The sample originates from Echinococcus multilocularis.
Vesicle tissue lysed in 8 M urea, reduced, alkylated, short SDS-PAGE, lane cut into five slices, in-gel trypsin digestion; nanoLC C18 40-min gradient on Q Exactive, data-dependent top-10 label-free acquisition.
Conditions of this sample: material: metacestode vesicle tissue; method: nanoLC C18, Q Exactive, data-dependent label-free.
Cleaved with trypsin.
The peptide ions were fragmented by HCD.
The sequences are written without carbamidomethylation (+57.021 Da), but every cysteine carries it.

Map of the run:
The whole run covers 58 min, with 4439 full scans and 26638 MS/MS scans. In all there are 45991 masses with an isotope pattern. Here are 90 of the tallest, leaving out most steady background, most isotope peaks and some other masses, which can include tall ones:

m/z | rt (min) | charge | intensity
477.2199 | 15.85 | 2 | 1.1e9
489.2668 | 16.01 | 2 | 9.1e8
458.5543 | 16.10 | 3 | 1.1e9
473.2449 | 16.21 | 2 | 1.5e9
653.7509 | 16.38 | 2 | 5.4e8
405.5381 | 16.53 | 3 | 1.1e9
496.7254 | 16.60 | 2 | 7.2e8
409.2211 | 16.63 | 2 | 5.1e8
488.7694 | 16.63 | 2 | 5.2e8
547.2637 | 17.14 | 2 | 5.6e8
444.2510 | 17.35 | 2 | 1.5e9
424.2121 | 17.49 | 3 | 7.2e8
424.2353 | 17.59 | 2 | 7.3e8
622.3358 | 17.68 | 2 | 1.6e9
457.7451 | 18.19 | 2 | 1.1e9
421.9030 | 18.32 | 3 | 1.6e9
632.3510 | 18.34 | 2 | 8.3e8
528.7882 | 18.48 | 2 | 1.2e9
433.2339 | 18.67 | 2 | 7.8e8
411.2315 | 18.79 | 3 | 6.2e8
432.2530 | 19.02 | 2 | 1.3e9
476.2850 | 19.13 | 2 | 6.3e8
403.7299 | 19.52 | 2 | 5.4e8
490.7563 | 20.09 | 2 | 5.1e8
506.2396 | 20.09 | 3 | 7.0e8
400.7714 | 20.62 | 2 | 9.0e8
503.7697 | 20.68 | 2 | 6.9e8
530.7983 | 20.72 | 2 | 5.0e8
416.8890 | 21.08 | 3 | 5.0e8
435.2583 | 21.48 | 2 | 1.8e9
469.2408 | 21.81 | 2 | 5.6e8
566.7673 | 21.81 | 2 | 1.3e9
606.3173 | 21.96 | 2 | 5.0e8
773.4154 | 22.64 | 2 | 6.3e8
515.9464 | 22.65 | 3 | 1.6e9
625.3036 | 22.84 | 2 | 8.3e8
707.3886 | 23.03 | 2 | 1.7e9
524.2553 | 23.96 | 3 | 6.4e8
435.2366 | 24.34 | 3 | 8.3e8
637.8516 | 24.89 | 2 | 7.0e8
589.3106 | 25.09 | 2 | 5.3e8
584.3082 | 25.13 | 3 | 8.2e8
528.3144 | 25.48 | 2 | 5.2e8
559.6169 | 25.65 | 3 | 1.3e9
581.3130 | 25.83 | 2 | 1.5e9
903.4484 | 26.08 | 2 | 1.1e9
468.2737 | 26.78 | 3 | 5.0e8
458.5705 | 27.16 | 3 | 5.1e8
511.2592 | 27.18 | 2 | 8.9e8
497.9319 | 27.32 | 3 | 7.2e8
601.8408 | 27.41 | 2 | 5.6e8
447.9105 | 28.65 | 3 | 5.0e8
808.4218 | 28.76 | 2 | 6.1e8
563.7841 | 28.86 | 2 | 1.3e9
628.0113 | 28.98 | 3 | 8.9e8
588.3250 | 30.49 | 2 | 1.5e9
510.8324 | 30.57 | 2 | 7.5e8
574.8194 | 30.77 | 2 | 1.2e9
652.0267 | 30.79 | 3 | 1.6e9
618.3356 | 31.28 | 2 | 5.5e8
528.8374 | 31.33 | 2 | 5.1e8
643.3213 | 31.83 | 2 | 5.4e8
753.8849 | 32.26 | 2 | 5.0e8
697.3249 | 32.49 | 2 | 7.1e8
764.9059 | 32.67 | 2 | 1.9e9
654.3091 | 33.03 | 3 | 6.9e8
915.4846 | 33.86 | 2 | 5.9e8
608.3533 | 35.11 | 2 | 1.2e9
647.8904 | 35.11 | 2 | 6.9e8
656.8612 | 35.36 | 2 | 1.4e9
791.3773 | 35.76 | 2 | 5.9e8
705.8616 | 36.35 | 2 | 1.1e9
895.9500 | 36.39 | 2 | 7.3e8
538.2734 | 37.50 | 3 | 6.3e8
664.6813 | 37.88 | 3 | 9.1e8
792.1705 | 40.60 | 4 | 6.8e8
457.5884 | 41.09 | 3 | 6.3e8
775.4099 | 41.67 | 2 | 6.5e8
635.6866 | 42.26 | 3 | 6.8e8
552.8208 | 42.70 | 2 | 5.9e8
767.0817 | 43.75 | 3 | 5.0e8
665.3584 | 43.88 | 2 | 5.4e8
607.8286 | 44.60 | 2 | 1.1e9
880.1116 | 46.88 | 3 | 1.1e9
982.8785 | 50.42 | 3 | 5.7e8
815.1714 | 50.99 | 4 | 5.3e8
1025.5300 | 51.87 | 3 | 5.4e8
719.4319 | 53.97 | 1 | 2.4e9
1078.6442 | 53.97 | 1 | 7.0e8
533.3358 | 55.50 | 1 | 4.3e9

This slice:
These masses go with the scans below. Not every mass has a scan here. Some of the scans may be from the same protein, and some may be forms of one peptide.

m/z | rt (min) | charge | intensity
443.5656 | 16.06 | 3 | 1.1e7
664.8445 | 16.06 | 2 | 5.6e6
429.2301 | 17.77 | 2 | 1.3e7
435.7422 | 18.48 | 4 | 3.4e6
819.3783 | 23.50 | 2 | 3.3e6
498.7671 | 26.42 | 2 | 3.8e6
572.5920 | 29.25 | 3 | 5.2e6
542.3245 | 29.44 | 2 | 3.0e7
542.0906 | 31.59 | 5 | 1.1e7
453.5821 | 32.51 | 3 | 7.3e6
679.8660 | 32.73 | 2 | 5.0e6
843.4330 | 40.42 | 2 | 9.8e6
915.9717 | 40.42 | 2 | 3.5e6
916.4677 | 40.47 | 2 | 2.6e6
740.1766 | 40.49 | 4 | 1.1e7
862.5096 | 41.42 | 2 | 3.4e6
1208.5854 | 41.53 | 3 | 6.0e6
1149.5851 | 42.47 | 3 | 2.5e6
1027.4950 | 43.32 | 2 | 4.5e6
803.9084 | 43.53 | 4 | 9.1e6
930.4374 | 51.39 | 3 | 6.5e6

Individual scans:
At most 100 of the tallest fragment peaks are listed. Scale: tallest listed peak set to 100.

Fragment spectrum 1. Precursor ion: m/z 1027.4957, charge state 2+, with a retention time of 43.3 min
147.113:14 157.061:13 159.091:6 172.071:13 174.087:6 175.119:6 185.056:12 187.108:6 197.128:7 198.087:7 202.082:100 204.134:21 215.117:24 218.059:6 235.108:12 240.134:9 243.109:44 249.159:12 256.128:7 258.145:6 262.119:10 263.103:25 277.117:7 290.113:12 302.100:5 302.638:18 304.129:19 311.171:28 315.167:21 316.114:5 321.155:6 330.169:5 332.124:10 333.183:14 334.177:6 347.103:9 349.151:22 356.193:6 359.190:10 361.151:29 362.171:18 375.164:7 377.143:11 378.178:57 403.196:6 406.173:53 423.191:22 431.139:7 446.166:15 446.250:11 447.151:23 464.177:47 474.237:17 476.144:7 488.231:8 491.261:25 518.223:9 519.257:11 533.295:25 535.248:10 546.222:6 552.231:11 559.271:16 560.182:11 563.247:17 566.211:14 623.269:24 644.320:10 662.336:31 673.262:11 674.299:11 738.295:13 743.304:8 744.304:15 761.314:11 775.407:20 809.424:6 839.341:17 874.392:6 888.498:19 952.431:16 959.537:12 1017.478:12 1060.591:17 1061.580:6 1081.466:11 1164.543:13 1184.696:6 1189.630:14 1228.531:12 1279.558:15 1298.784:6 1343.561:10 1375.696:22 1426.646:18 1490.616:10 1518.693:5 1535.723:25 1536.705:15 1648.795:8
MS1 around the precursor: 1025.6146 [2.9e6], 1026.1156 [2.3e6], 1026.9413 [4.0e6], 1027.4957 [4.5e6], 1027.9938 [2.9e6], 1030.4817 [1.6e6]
Fragment matches: 147.11 (y1); 172.07 (b3); 187.11 (y2-NH3); 204.13 (y2); 243.11 (b4); 315.17 (y3-H2O); 316.11 (internal GEE); 330.17 (internal IES); 333.18 (y3); 347.10 (internal CGE); 349.15 (internal GGAY); 378.18 (a5); 406.17 (b5); 476.14 (internal CGEE); 491.26 (a6); 519.26 (b6); 533.30 (y5); 644.32 (y6-H2O); 662.34 (y6); 888.50 (y8); 959.54 (y9); 1060.59 (y10); 1189.63 (y11); 1279.56 (b13); 1375.70 (y13); 1518.69 (y14-NH3); 1535.72 (y14); 1648.80 (y15)
Potential peptides:
1. GGGAYICGEETALIESIEGK	firm

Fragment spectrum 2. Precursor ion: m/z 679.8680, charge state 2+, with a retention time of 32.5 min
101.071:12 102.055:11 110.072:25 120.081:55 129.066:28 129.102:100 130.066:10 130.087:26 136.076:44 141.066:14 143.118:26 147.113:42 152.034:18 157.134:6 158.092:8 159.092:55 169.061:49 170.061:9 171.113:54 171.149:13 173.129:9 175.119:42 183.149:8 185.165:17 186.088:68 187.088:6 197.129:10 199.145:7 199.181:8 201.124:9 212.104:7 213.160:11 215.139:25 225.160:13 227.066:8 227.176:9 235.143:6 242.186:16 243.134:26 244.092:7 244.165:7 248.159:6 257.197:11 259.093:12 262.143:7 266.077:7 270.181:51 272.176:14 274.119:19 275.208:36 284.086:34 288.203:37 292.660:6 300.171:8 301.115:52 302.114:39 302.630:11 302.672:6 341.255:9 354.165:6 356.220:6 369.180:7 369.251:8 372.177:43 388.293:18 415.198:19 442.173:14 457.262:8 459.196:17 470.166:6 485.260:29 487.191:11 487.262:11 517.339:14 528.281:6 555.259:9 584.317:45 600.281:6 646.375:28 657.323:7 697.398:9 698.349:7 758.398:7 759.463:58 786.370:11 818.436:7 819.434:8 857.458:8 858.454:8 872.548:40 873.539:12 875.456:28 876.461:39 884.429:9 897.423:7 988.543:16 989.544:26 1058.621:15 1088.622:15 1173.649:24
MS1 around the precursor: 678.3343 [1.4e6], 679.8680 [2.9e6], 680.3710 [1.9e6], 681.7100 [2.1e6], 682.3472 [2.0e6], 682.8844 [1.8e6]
Fragment matches: 101.07 (imm Q); 102.06 (imm E); 129.10 (y1-H2O); 130.09 (y1-NH3); 147.11 (y1); 158.09 (a2); 159.09 (imm W); 169.06 (b2-NH3); 186.09 (b2); 257.20 (y2-H2O); 275.21 (y2); 284.09 (b3-NH3); 301.12 (b3); 354.17 (internal IEE-H2O); 356.22 (internal IIE); 372.18 (internal IEE); 388.29 (y3); 415.20 (internal DWI); 459.20 (a4); 470.17 (b4-NH3); 485.26 (internal IIEE); 487.19 (b4); 517.34 (y4); 528.28 (internal DWII); 600.28 (b5); 646.38 (y5); 759.46 (y6); 872.55 (y7); 1058.62 (y8); 1173.65 (y9)
Potential peptides:
1. GQDWIIEEIKK	firm
Looks chimeric with: VAVVIGTVTNDIR (2+), giving 171.11 (b2); 175.12 (y1); 270.18 (b3); 288.20 (y2); 369.25 (b4); 818.44 (y7); 875.46 (y8); 988.54 (y9)

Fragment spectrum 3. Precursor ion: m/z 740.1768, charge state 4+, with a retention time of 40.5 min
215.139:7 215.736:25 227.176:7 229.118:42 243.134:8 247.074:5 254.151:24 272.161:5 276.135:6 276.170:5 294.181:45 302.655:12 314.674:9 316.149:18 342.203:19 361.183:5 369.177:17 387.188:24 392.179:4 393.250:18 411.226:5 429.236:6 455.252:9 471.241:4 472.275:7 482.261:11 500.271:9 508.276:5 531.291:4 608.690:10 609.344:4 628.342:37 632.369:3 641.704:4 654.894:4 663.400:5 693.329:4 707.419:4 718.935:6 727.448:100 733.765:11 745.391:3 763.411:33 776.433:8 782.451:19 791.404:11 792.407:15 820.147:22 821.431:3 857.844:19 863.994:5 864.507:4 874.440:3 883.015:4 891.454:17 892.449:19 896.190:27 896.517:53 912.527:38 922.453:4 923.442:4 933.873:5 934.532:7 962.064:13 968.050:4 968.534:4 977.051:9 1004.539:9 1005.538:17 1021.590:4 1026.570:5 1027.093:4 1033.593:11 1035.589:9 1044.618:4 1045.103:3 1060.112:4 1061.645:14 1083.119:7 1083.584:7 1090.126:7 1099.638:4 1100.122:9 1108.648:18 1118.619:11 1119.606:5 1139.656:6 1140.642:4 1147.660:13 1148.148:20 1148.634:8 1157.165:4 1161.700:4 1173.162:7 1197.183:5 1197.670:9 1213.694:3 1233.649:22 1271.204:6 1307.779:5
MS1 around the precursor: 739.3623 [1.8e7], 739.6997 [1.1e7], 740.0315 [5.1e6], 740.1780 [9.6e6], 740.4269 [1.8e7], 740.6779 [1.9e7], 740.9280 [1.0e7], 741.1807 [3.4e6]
Fragment matches: nothing assigned
Potential peptides: unknown
A peptide near this m/z would explain some peaks: DLYSNVVLSGGSTMYPGIADR (3+), giving 229.12 (b2); 361.18 (y3); 392.18 (b3); 531.29 (y5); 628.34 (y6); 791.40 (y7)

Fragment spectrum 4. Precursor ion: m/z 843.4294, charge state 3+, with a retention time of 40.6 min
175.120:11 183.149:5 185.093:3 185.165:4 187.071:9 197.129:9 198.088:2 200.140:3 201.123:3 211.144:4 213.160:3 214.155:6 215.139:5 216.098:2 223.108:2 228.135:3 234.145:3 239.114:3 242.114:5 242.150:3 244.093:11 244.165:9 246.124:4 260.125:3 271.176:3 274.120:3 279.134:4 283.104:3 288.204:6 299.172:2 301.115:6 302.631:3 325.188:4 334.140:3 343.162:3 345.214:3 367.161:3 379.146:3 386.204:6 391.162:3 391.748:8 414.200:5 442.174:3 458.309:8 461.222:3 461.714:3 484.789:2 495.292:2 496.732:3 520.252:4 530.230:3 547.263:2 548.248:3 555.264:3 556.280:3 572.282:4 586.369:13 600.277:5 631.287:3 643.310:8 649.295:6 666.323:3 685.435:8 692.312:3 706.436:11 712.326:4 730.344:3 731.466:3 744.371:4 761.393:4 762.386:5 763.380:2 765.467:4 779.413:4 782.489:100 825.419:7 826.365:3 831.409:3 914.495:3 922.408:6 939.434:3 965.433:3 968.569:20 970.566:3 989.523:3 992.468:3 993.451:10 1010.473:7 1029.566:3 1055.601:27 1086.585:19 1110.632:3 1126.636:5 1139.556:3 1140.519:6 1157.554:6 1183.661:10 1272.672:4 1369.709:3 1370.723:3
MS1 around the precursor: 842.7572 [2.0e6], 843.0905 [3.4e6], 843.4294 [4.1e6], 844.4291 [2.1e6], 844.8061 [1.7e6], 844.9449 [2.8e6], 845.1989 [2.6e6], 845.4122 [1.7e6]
Fragment matches: 175.12 (y1); 187.07 (internal EG); 197.13 (internal PV); 198.09 (internal GAS-H2O); 200.14 (internal VQ-CO); 214.16 (a2); 215.14 (internal TI); 216.10 (internal GAS); 228.14 (internal VQ); 239.11 (internal HT); 242.15 (b2); 244.09 (internal GEG); 271.18 (y2-NH3); 274.12 (internal IC); 288.20 (y2); 299.17 (internal QGL); 325.19 (internal PVQ); 334.14 (internal FGE); 379.15 (internal CAF); 391.16 (internal FGEG); 391.75 (y7++); 458.31 (y4); 461.22 (b8-H2O++); 461.71 (b8-NH3++); 484.79 (y8++); 495.29 (internal PVQGL); 496.73 (b9-H2O++); 547.26 (b5-H2O); 548.25 (b5-NH3); 586.37 (y5); 649.30 (b6-NH3); 666.32 (b6); 685.44 (y6); 692.31 (b13-NH3++); 761.39 (b7-H2O); 762.39 (b7-NH3); 765.47 (y7-NH3); 779.41 (b7); 782.49 (y7); 922.41 (b8-NH3); 939.43 (b8); 968.57 (y8); 992.47 (b9-H2O); 993.45 (b9-NH3); 1010.47 (b9); 1055.60 (y9); 1126.64 (y10); 1140.52 (b10-NH3); 1157.55 (b10); 1183.66 (y11); 1369.71 (y13); 1370.72 (y13 M+1)
Potential peptides:
1. QIEGHTICAFGEGASWPVQGLIR picked at isotope +2	firm

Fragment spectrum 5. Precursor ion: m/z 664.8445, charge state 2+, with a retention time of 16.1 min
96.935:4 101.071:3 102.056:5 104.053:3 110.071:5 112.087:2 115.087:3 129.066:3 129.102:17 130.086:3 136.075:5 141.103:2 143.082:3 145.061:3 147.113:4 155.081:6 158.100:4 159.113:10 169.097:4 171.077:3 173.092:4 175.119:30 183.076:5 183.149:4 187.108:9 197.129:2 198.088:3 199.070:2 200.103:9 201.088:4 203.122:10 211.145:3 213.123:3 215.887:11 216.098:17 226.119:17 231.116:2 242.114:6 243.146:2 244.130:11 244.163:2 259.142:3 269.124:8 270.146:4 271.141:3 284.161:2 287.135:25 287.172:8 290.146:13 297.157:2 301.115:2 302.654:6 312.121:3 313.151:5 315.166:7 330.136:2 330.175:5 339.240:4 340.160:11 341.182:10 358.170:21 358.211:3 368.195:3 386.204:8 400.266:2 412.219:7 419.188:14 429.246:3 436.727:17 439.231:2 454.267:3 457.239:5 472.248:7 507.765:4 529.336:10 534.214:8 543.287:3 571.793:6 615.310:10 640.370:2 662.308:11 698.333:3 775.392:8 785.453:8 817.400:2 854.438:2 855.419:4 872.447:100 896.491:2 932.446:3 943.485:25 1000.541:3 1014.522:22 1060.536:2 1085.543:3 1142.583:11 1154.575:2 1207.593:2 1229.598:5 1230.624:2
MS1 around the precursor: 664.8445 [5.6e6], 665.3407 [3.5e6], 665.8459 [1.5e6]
Fragment matches: 101.07 (internal GA-CO); 102.06 (imm E); 112.09 (imm R-NH3); 115.09 (internal AA-CO); 129.07 (internal GA); 143.08 (internal AA); 145.06 (internal SG); 159.11 (a2); 169.10 (b2-H2O); 175.12 (y1); 183.15 (internal PL-CO); 187.11 (b2); 198.09 (internal SGA-H2O); 200.10 (internal GAA); 211.15 (internal PL); 216.10 (internal SGA); 226.12 (b3-H2O); 244.13 (b3); 271.14 (internal GAAA); 287.14 (internal SGAA); 287.17 (a4); 290.15 (y2); 297.16 (b4-H2O); 315.17 (b4); 339.24 (internal PLK); 358.21 (a5); 368.20 (b5-H2O); 386.20 (b5); 419.19 (y3); 429.25 (a6); 436.73 (y7++); 439.23 (b6-H2O); 454.27 (internal PLKD); 457.24 (b6); 472.25 (y8++); 507.77 (y9++); 534.21 (y4); 543.29 (y10++); 571.79 (y11++); 615.31 (y12++); 662.31 (y5); 698.33 (internal PLKDED); 775.39 (y6); 854.44 (y7-H2O); 855.42 (y7-NH3); 872.45 (y7); 943.49 (y8); 1014.52 (y9); 1142.58 (y11); 1154.58 (b12); 1229.60 (y12)
Potential peptides:
1. VSGAAAPLKDEDR	firm

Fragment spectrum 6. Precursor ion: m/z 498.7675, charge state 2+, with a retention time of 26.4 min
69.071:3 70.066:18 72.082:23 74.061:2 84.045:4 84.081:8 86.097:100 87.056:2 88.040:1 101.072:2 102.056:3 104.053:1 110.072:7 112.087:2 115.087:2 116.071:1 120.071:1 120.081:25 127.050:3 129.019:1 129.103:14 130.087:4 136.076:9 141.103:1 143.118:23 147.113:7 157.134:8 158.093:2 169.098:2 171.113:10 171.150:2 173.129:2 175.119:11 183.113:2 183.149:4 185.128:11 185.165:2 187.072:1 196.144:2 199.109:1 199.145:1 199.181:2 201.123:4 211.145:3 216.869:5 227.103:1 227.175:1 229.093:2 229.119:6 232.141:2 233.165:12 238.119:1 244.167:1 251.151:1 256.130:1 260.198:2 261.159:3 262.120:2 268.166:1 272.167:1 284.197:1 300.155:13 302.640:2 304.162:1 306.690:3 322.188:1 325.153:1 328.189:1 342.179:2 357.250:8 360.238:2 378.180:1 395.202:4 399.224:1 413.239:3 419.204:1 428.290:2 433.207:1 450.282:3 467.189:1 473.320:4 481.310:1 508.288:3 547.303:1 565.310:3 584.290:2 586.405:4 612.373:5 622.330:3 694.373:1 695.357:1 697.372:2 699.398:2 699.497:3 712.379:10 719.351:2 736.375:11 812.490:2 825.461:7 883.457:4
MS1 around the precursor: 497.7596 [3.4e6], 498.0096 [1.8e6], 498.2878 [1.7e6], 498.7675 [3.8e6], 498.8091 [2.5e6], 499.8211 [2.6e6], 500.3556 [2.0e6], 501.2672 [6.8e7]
Fragment matches: 86.10 (imm L/I); 87.06 (imm N); 112.09 (imm R-NH3); 120.08 (imm F); 136.08 (imm Y); 158.09 (y1-NH3); 175.12 (y1); 232.14 (y2); 233.17 (a2); 261.16 (b2); 342.18 (internal NNL); 378.18 (y3-NH3); 395.20 (y3); 508.29 (y4); 622.33 (y5); 719.35 (y6-NH3); 736.38 (y6)
Potential peptides:
1. IFNNLYGR	firm
Looks chimeric with: AVIFDRFK (2+), giving 147.11 (y1); 171.11 (b2); 284.20 (b3); 450.28 (y3); 565.31 (y4); 712.38 (y5); 825.46 (y6)

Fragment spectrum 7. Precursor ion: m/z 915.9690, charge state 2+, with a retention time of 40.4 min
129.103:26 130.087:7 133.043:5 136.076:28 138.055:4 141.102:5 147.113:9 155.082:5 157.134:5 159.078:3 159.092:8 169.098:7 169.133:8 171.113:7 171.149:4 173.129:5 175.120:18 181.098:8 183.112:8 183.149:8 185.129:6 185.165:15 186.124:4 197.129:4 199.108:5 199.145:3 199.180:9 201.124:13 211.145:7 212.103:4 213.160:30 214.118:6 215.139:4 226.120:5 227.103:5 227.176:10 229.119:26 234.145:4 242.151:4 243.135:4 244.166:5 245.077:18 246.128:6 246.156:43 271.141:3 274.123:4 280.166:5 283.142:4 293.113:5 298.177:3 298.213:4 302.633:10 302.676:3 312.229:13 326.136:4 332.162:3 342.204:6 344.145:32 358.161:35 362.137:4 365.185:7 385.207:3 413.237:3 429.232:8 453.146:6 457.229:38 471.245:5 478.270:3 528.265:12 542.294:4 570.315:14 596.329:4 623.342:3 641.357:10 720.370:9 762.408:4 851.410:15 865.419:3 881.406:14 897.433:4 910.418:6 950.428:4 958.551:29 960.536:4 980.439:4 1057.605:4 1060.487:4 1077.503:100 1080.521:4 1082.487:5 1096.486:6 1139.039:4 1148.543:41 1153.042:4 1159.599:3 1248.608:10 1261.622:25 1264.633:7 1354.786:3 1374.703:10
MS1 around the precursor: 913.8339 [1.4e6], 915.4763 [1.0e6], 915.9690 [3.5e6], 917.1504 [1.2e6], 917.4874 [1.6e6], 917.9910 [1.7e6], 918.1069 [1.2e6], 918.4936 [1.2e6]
Fragment matches: 136.08 (imm Y); 141.10 (internal AP-CO); 157.13 (internal LA-CO); 169.10 (internal AP); 175.12 (y1); 185.13 (internal LA); 185.17 (internal VI-CO); 199.11 (internal PE-CO); 199.18 (internal IL-CO); 201.12 (a2); 213.16 (internal VI); 227.10 (internal PE); 227.18 (internal IL); 229.12 (b2); 245.08 (internal DE); 246.16 (y2); 298.21 (internal ILA); 326.14 (internal DEV-H2O); 342.20 (internal EVI); 344.15 (internal DEV); 358.16 (b3); 429.23 (a4); 457.23 (b4); 570.32 (b5); 720.37 (y6); 851.41 (y7); 1060.49 (y9-NH3); 1077.50 (y9); 1148.54 (y10); 1261.62 (y11); 1374.70 (y12)
Potential peptides:
1. IDEVILAPEMPYVDAR	firm

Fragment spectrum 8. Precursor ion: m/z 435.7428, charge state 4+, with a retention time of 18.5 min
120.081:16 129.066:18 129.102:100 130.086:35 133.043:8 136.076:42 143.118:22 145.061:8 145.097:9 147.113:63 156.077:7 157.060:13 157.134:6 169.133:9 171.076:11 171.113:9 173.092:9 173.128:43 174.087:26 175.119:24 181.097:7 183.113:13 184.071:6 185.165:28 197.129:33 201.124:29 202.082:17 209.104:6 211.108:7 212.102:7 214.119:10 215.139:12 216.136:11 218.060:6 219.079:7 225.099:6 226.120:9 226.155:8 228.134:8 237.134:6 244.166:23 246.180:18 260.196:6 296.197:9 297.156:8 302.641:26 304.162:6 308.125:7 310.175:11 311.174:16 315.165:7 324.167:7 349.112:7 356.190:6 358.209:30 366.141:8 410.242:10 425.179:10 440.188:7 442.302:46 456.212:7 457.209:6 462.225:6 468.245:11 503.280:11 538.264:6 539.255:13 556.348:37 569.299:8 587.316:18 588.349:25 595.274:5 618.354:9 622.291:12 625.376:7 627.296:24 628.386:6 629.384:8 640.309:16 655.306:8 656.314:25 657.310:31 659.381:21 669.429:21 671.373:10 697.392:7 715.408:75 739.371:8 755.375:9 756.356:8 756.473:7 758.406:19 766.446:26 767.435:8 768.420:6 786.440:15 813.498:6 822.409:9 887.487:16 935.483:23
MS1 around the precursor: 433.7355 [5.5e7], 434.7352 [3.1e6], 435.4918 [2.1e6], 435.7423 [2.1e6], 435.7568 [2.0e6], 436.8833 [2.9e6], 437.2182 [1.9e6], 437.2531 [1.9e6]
Fragment matches: 129.10 (y1-H2O); 130.09 (y1-NH3); 147.11 (y1); 173.13 (a2); 183.11 (b2-H2O); 201.12 (b2); 311.17 (b4-H2O); 324.17 (internal SHV); 358.21 (y6++); 468.25 (b10-H2O++); 569.30 (internal PSRVE); 618.35 (y5); 697.39 (y6-H2O); 715.41 (y6); 786.44 (y7); 887.49 (y8); 935.48 (b10-H2O)
Potential peptides:
1. ISGASHVTVTAPSRVEK picked at isotope +1	good

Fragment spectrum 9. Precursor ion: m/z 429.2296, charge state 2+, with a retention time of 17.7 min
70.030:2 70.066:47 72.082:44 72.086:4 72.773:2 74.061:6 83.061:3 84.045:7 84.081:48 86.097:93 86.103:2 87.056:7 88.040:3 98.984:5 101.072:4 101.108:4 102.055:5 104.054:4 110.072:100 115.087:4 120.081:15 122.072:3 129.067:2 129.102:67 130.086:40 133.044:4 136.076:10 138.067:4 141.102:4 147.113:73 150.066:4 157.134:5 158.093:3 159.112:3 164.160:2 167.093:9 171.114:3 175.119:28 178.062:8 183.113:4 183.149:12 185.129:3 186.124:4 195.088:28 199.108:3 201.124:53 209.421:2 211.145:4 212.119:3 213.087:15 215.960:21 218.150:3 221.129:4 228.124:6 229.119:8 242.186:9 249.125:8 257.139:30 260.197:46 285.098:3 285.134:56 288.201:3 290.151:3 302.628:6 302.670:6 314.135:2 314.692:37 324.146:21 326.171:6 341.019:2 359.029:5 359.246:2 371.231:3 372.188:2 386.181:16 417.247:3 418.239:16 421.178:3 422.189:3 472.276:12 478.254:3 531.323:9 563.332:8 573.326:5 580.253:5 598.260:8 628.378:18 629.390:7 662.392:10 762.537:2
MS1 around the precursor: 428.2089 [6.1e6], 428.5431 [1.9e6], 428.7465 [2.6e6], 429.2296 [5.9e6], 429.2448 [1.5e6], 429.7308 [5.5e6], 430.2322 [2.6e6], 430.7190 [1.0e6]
Fragment matches: 70.07 (imm P); 74.06 (imm T); 84.08 (imm K-NH3); 86.10 (imm L/I); 88.04 (imm D); 101.11 (imm K); 110.07 (imm H); 120.08 (imm F); 129.10 (y1-H2O); 130.09 (y1-NH3); 147.11 (y1); 171.11 (internal TP-CO); 199.11 (internal TP); 213.09 (internal PD); 221.13 (internal FT-CO); 242.19 (y2-H2O); 249.13 (internal FT); 257.14 (a2); 260.20 (y2); 285.13 (b2); 314.14 (internal TPD); 386.18 (b3); 472.28 (y4); 573.33 (y5); 580.25 (b5-H2O); 598.26 (b5)
Potential peptides:
1. HFTPDIK	good
Looks chimeric with: DLPLKDR (2+), giving 175.12 (y1); 229.12 (b2); 326.17 (b3); 418.24 (y3); 531.32 (y4); 628.38 (y5)

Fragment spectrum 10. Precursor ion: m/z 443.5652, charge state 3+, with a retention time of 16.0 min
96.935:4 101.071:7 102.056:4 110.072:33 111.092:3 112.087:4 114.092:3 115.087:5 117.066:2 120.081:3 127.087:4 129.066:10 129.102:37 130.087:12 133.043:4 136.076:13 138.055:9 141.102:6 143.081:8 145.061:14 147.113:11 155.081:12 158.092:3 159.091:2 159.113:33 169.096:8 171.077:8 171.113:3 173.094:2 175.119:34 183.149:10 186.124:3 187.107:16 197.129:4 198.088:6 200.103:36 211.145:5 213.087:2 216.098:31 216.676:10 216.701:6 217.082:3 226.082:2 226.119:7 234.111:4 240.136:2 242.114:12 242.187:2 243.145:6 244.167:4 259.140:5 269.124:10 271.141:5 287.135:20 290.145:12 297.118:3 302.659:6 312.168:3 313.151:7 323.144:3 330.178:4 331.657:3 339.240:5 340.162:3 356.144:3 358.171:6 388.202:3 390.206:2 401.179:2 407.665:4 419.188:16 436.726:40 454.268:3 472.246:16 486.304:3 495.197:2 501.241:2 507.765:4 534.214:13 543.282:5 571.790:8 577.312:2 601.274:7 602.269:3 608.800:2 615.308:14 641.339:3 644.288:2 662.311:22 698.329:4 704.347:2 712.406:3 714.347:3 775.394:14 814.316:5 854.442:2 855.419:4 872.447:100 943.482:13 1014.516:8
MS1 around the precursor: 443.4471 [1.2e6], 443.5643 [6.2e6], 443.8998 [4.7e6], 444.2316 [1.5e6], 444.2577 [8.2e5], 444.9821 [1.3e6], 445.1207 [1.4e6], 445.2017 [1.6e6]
Same neutral mass as scan 5, in a different charge state and at about the same time. Shared peaks include scan 5's y7++, y8, y8++, y9, y9++, y10++, y11++ and y12++.
Fragment matches: 101.07 (internal GA-CO); 102.06 (imm E); 112.09 (imm R-NH3); 115.09 (internal AA-CO); 117.07 (internal SG-CO); 129.07 (internal GA); 143.08 (internal AA); 145.06 (internal SG); 158.09 (y1-NH3); 159.11 (a2); 169.10 (b2-H2O); 175.12 (y1); 183.15 (internal PL-CO); 187.11 (b2); 198.09 (internal SGA-H2O); 200.10 (internal GAA); 211.15 (internal PL); 216.10 (internal SGA); 226.12 (b3-H2O); 240.14 (internal AAP); 242.19 (internal LK); 271.14 (internal GAAA); 287.14 (internal SGAA); 290.15 (y2); 323.14 (y5-NH3++); 331.66 (y5++); 339.24 (internal PLK); 388.20 (y6++); 401.18 (y3-H2O); 419.19 (y3); 436.73 (y7++); 454.27 (internal PLKD); 472.25 (y8++); 507.77 (y9++); 534.21 (y4); 543.28 (y10++); 571.79 (y11++); 615.31 (y12++); 662.31 (y5); 698.33 (internal PLKDED); 775.39 (y6); 854.44 (y7-H2O); 855.42 (y7-NH3); 872.45 (y7); 943.48 (y8); 1014.52 (y9)
Potential peptides:
1. VSGAAAPLKDEDR	firm

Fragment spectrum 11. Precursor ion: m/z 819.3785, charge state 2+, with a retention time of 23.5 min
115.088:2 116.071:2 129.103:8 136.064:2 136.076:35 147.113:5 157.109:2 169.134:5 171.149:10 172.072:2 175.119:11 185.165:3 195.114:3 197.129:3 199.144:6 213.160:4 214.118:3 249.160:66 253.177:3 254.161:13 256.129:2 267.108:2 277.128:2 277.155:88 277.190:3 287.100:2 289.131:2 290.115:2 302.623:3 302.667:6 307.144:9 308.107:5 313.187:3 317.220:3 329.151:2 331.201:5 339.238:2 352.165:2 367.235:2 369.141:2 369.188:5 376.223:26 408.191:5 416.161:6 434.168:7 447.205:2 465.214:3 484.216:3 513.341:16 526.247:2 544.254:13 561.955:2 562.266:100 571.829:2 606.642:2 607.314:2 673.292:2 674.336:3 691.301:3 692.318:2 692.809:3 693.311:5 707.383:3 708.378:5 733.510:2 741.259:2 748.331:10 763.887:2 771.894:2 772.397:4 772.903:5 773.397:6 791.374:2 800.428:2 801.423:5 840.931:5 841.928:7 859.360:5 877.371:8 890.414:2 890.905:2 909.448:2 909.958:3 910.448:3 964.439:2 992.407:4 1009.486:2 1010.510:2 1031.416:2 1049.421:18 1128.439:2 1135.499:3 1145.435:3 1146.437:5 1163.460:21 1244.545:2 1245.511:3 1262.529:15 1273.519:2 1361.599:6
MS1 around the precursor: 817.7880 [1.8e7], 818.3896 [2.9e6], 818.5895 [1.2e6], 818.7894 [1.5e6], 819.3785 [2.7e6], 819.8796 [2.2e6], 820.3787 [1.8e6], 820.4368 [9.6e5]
Fragment matches: 129.10 (y1-H2O); 136.08 (imm Y); 147.11 (y1); 171.15 (internal VV-CO); 172.07 (internal NG); 185.17 (internal LV-CO); 199.14 (internal VV); 213.16 (internal LV); 214.12 (internal VN); 249.16 (a2); 256.13 (internal PGT); 277.16 (b2); 287.10 (internal NGD); 289.13 (y2-H2O); 290.12 (y2-NH3); 307.14 (y2); 313.19 (internal VVN); 376.22 (b3); 408.19 (y3); 416.16 (internal PGTC); 447.21 (y4-H2O); 465.21 (y4); 544.25 (y5-H2O); 562.27 (y5); 673.29 (y6-H2O); 691.30 (y6); 748.33 (y7); 859.36 (y8-H2O); 877.37 (y8); 992.41 (y9); 1031.42 (y10-H2O); 1049.42 (y10); 1146.44 (y11-NH3); 1163.46 (y11); 1245.51 (y12-NH3); 1262.53 (y12); 1361.60 (y13)
Potential peptides:
1. YLVVNGDEGEPGTCK	firm

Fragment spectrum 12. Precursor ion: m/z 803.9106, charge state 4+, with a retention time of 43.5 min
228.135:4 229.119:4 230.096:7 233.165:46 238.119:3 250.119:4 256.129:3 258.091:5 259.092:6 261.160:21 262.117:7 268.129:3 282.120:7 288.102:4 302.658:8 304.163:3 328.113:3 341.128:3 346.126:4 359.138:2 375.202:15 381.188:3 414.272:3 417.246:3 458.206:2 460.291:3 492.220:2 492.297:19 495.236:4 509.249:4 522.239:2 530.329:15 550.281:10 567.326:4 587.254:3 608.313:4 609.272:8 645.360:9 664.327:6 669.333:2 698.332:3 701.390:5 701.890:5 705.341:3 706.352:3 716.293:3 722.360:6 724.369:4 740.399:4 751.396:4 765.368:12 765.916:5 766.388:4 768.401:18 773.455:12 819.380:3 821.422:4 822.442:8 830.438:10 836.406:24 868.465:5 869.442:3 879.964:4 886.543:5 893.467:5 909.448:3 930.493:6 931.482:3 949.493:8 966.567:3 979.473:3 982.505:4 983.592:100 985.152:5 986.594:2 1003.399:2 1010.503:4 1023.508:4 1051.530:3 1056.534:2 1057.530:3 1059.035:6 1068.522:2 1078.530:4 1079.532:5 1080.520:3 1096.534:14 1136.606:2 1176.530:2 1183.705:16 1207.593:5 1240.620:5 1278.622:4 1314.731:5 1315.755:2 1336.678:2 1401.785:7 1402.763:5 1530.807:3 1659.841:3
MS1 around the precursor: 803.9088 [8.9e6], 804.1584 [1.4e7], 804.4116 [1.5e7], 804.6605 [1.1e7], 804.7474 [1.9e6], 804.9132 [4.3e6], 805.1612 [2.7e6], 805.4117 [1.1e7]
Fragment matches: 228.14 (internal NI); 229.12 (internal VE); 230.10 (internal PC-CO); 233.17 (a2); 258.09 (internal PC); 259.09 (internal EE); 261.16 (b2); 262.12 (internal FN); 282.12 (internal SGH); 304.16 (y2); 328.11 (internal EES-H2O); 341.13 (internal PCT-H2O); 346.13 (internal EES); 359.14 (internal PCT); 375.20 (b3); 381.19 (internal SGHV); 417.25 (y3); 458.21 (internal PCTV); 492.30 (y8++); 530.33 (y4); 645.36 (y5); 701.39 (y12++); 701.89 (y12++ M+1); 706.35 (y18+++); 716.29 (internal PCTVEE); 751.40 (b7-H2O); 765.92 (y13++); 773.46 (y6); 821.42 (y14-H2O++); 830.44 (y14++); 868.47 (b8); 879.96 (y15++); 886.54 (y7); 930.49 (y16++); 966.57 (y8-NH3); 982.51 (b9); 983.59 (y8); 1010.50 (y17++); 1059.04 (y18++); 1078.53 (b10-H2O); 1079.53 (b10-NH3); 1096.53 (b10); 1183.71 (y10); 1314.73 (y11); 1401.79 (y12); 1530.81 (y13); 1659.84 (y14)
Potential peptides:
1. LFNISGHVNNPCTVEESMSIPLKDLIER	firm

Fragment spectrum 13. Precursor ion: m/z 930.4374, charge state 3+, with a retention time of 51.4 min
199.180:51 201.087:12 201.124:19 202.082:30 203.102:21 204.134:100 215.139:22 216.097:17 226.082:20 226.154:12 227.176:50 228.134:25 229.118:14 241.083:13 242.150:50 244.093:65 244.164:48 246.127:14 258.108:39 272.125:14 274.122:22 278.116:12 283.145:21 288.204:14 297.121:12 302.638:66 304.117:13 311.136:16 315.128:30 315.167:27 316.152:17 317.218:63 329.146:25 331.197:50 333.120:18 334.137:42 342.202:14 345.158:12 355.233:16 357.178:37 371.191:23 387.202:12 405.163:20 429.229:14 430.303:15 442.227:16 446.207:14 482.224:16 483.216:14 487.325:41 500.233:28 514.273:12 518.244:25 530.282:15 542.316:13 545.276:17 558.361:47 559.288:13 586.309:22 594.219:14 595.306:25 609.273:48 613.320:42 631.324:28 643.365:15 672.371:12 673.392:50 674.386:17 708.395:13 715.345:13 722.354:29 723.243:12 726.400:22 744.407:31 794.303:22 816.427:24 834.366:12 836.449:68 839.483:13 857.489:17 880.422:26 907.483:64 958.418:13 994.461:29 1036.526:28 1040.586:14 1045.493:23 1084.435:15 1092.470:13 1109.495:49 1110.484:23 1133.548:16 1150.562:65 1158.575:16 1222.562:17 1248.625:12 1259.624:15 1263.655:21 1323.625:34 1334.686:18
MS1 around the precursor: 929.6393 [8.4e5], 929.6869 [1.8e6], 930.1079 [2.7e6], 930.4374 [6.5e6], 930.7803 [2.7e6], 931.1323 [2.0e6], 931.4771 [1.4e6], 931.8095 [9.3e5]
Fragment matches: 204.13 (y2); 242.15 (internal AGL); 244.09 (internal DAG); 244.16 (y5++); 297.12 (internal NEA-H2O); 315.13 (internal NEA); 317.22 (y3); 334.14 (b3); 345.16 (internal ACI); 355.23 (internal AGLI); 357.18 (internal INE); 387.20 (internal CIL); 430.30 (y4); 487.33 (y5); 558.36 (y6); 594.22 (b5-NH3); 673.39 (y7); 794.30 (b7-NH3); 836.45 (y8); 907.48 (y9); 1036.53 (y10); 1084.44 (b9); 1133.55 (y11-NH3); 1150.56 (y11); 1263.66 (y12); 1334.69 (y13)
Potential peptides:
1. GEFYNEACILQ(deam)EAINEAYDAGLIGK	tentative
2. GEFYN(deam)EACILQEAINEAYDAGLIGK	speculative
3. GEFYNEACILQEAINEAYDAGLIGK picked at isotope +1	speculative

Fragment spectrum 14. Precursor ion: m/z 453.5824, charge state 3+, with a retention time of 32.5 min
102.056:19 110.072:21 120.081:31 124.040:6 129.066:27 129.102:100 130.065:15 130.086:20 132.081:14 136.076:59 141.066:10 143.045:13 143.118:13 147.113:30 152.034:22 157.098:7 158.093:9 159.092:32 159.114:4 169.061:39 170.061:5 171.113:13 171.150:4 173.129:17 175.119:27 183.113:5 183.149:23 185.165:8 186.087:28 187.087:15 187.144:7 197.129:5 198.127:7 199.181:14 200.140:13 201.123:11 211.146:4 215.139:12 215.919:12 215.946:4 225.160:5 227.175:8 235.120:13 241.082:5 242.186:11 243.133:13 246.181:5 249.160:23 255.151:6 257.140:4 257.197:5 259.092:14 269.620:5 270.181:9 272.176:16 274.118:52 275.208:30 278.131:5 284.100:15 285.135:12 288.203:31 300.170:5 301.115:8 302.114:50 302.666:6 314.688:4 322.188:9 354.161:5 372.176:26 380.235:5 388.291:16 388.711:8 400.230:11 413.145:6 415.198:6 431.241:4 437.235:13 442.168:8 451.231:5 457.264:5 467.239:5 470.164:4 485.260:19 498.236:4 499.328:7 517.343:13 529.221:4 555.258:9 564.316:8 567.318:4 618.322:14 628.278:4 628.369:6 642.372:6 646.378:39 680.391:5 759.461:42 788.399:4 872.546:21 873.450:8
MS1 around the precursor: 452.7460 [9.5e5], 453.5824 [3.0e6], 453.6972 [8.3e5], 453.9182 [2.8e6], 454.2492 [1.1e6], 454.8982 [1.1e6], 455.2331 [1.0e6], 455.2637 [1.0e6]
The same neutral mass as scan 2, in a different charge state and at about the same time. Recurring here: that scan's b2, b3, y1, y2, y3, y5, y6 and y7.
Fragment matches: 102.06 (imm E); 129.10 (y1-H2O); 130.09 (y1-NH3); 147.11 (y1); 158.09 (a2); 159.09 (imm W); 169.06 (b2-NH3); 186.09 (b2); 257.20 (y2-H2O); 275.21 (y2); 301.12 (b3); 314.69 (y5-H2O++); 372.18 (internal IEE); 380.24 (y6++); 388.29 (y3); 415.20 (internal DWI); 470.16 (b4-NH3); 485.26 (internal IIEE); 499.33 (y4-H2O); 628.37 (y5-H2O); 646.38 (y5); 759.46 (y6); 872.55 (y7)
Potential peptides:
1. GQDWIIEEIKK	firm

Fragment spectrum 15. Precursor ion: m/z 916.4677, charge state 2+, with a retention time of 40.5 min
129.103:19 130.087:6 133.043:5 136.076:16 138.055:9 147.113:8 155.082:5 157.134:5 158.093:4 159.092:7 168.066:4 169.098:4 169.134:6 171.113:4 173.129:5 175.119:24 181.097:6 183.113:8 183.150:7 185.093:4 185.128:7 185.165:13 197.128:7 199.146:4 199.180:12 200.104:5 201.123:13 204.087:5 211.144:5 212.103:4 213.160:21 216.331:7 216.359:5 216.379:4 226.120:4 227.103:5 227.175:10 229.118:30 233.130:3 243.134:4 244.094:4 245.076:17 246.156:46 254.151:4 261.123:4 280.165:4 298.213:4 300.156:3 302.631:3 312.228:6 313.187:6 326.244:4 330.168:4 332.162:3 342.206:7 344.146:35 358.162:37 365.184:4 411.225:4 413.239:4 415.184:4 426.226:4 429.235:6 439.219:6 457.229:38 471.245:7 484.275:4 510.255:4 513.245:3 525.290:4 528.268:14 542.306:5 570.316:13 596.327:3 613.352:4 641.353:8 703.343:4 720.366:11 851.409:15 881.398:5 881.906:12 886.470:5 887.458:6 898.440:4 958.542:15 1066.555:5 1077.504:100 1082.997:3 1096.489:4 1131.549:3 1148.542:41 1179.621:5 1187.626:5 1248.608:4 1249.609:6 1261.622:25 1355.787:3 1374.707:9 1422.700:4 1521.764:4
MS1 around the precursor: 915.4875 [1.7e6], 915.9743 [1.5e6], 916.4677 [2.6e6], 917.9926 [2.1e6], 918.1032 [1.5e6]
Fragment matches: 136.08 (imm Y); 157.13 (internal LA-CO); 158.09 (y1-NH3); 169.10 (internal AP); 175.12 (y1); 185.13 (internal LA); 185.17 (internal VI-CO); 199.18 (internal IL-CO); 201.12 (a2); 213.16 (internal VI); 227.10 (internal PE); 227.18 (internal IL); 229.12 (b2); 233.13 (internal PY-CO); 245.08 (internal DE); 246.16 (y2); 261.12 (internal PY); 298.21 (internal ILA); 326.24 (internal VIL); 330.17 (a3); 344.15 (internal DEV); 358.16 (b3); 411.23 (internal LAPE); 429.24 (a4); 439.22 (b4-H2O); 457.23 (b4); 570.32 (b5); 703.34 (y6-NH3); 720.37 (y6); 851.41 (y7); 1077.50 (y9); 1148.54 (y10); 1261.62 (y11); 1374.71 (y12)
Potential peptides:
1. IDEVILAPEMPYVDAR picked at isotope +1	firm

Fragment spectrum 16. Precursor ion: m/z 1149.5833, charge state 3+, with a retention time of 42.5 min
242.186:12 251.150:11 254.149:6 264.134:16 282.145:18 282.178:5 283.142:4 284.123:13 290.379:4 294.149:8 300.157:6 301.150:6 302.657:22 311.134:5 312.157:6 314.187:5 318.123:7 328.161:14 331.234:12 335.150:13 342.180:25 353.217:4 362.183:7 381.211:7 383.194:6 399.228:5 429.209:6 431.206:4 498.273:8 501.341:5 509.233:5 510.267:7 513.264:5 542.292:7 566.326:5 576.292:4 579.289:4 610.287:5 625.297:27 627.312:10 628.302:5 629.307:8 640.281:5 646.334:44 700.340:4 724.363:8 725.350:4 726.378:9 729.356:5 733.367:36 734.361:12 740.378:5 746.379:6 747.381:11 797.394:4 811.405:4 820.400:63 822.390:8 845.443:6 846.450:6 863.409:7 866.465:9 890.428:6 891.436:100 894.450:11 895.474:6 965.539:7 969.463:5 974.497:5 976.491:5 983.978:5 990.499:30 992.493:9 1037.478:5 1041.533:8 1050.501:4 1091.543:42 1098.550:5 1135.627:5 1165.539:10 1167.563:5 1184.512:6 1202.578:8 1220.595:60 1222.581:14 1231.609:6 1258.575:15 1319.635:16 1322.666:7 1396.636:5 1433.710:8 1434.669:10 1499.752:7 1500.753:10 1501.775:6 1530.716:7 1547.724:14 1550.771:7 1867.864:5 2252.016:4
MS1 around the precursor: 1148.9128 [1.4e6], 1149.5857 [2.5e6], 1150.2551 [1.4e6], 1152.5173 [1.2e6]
Fragment matches: 242.19 (b2); 282.15 (internal PTT-H2O); 284.12 (internal PAD); 300.16 (internal PTT); 318.12 (y2-NH3); 328.16 (internal VNN); 335.15 (y2); 342.18 (internal PPF); 383.19 (internal PADV); 429.21 (internal TVNN); 431.21 (y3-NH3); 510.27 (internal PPFPA); 513.26 (internal PTTVN); 566.33 (b5-NH3); 625.30 (internal PPFPAD); 627.31 (internal PFPADV); 629.31 (y5-NH3); 646.33 (y5); 733.37 (y6); 820.40 (y7); 866.47 (b8); 891.44 (y8); 965.54 (b9); 990.50 (y9); 1091.54 (y10); 1202.58 (y11-H2O); 1220.60 (y11); 1231.61 (y23-H2O++); 1433.71 (y13); 1499.75 (b14); 1500.75 (b14 M+1); 1530.72 (y14-NH3); 1547.72 (y14)
Potential peptides:
1. LKPPFPADVGLFGCPTTVNNVETVASSPTICR picked at isotope +2	good

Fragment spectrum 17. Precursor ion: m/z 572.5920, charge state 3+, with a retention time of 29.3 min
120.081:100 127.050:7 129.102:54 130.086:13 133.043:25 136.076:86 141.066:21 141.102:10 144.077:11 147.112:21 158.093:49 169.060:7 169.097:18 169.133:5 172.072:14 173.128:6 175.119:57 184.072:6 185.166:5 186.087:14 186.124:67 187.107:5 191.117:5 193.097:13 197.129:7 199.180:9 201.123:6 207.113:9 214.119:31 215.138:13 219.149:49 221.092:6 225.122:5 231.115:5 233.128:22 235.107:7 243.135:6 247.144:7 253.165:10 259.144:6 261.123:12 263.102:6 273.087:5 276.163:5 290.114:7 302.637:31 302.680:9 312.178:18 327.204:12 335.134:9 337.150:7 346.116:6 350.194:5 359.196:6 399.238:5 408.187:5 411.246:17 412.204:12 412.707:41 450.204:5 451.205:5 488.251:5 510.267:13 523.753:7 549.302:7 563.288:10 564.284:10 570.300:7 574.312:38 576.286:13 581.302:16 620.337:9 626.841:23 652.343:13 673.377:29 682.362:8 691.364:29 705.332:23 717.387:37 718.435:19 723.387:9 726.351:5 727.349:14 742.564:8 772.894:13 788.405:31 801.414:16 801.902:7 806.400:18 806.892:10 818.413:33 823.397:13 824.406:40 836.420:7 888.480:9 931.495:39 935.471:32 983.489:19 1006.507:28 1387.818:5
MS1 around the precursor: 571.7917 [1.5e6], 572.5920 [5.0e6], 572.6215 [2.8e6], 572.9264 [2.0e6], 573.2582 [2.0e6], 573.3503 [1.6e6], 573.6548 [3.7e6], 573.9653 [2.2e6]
Fragment matches: 120.08 (imm F); 133.04 (imm C(cam)); 136.08 (imm Y); 158.09 (a2); 169.06 (b2-NH3); 175.12 (y1); 186.09 (b2); 312.18 (y2); 346.12 (b3); 411.25 (y3); 574.31 (y4); 576.29 (y9-H2O++); 673.38 (y5); 788.41 (y6); 935.47 (y7); 1006.51 (y8)
Potential peptides:
1. NACGSGYAFDVYVHR	firm
Looks chimeric with: NVILESQWR (2+), giving 214.12 (b2); 327.20 (b3); 705.33 (y5); 818.41 (y6); 931.50 (y7)

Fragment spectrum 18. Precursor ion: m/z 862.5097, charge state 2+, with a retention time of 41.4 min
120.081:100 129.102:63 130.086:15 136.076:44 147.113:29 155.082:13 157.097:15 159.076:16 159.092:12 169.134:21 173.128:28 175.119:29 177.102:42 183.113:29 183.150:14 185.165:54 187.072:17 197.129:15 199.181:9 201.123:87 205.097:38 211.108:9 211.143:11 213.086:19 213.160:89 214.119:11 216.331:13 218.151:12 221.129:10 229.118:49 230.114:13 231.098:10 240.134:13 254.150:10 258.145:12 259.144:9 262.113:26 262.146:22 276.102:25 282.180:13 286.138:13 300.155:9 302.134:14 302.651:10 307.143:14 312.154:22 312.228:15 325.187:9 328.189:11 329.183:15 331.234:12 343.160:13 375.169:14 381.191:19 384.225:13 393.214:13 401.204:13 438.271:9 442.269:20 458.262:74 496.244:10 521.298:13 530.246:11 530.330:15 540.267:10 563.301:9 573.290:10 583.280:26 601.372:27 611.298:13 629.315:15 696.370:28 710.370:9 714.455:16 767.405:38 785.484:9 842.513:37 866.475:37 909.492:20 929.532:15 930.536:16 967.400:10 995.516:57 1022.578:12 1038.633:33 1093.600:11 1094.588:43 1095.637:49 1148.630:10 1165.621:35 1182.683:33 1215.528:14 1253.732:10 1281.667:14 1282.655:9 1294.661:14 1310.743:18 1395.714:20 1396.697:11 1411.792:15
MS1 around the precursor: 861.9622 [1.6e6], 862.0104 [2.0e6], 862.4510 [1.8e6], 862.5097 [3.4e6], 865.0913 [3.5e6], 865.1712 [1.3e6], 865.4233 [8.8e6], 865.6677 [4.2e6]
Fragment matches: 129.10 (y1-H2O); 130.09 (y1-NH3); 147.11 (y1); 185.17 (a2); 201.12 (y2-NH3); 213.16 (b2); 218.15 (y2); 230.11 (internal TGA); 240.13 (internal VTG-H2O); 254.15 (internal GPV); 258.15 (internal VTG); 312.23 (b3); 325.19 (internal PVGA); 329.18 (internal VTGA); 331.23 (y3); 384.23 (internal IAAQ); 438.27 (internal PVGAI); 442.27 (y4-NH3); 530.33 (y5); 601.37 (y6); 714.46 (y7); 785.48 (y8); 842.51 (y9); 1038.63 (y11); 1182.68 (y13); 1253.73 (y14); 1310.74 (y15); 1411.79 (y16)
Potential peptides:
1. VLVTGASGPVGAIAAQLAK picked at isotope +1	firm

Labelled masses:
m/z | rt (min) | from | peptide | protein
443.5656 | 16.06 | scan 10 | VSGAAAPLKDEDR | NADH dehydrogenase [ubiquinone] flavoprotein 1, mitochondrial (A0A068XW09)
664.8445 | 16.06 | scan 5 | VSGAAAPLKDEDR | NADH dehydrogenase [ubiquinone] flavoprotein 1, mitochondrial (A0A068XW09)
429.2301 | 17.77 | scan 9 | HFTPDIK | NADH dehydrogenase [ubiquinone] flavoprotein 1, mitochondrial (A0A068XW09)
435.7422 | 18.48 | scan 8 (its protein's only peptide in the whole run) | ISGASHVTVTAPSRVEK picked at isotope +1 | Reticulon 4 interacting protein 1 (A0A087VY81) (rests on one peptide)
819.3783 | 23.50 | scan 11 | YLVVNGDEGEPGTCK | NADH dehydrogenase [ubiquinone] flavoprotein 1, mitochondrial (A0A068XW09)
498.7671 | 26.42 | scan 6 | IFNNLYGR | NADH dehydrogenase [ubiquinone] flavoprotein 1, mitochondrial (A0A068XW09)
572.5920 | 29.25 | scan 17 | NACGSGYAFDVYVHR | NADH dehydrogenase [ubiquinone] flavoprotein 1, mitochondrial (A0A068XW09)
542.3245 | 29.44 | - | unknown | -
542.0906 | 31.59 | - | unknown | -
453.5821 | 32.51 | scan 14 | GQDWIIEEIKK | NADH dehydrogenase [ubiquinone] flavoprotein 1, mitochondrial (A0A068XW09)
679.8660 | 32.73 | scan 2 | GQDWIIEEIKK | NADH dehydrogenase [ubiquinone] flavoprotein 1, mitochondrial (A0A068XW09)
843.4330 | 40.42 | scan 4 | QIEGHTICAFGEGASWPVQGLIR picked at isotope +2 | NADH dehydrogenase [ubiquinone] flavoprotein 1, mitochondrial (A0A068XW09)
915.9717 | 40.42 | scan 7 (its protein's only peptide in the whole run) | IDEVILAPEMPYVDAR | Reticulon 4 interacting protein 1 (A0A087VY81) (rests on one peptide)
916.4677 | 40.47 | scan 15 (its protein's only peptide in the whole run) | IDEVILAPEMPYVDAR picked at isotope +1 | Reticulon 4 interacting protein 1 (A0A087VY81) (rests on one peptide)
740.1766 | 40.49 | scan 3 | unknown | -
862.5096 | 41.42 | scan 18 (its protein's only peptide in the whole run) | VLVTGASGPVGAIAAQLAK picked at isotope +1 | Reticulon 4 interacting protein 1 (A0A087VY81) (rests on one peptide)
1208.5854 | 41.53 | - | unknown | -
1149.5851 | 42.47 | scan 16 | LKPPFPADVGLFGCPTTVNNVETVASSPTICR picked at isotope +2 | NADH dehydrogenase [ubiquinone] flavoprotein 1, mitochondrial (A0A068XW09)
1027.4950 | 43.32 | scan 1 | GGGAYICGEETALIESIEGK | NADH dehydrogenase [ubiquinone] flavoprotein 1, mitochondrial (A0A068XW09)
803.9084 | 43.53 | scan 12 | LFNISGHVNNPCTVEESMSIPLKDLIER | NADH dehydrogenase [ubiquinone] flavoprotein 1, mitochondrial (A0A068XW09)
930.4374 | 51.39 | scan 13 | GEFYNEACILQ(deam)EAINEAYDAGLIGK (uncertain) | NADH dehydrogenase [ubiquinone] flavoprotein 1, mitochondrial (A0A068XW09)

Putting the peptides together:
- Scans 1, 2, 4, 5, 6, 9, 10, 11, 12, 13, 14, 16 and 17: 11 peptides of NADH dehydrogenase [ubiquinone] flavoprotein 1, mitochondrial (EmuJ_000366000, A0A068XW09). These scans cover residues 28-48, 72-82, 112-126, 160-219, 225-256, 275-302 and 418-447 of its 463 residues.
- Scans 7, 8, 15 and 18: 3 peptides of Reticulon 4 interacting protein 1 (EmuJ_000090500, A0A087VY81). These scans cover residues 205-240 and 249-264 of its 415 residues.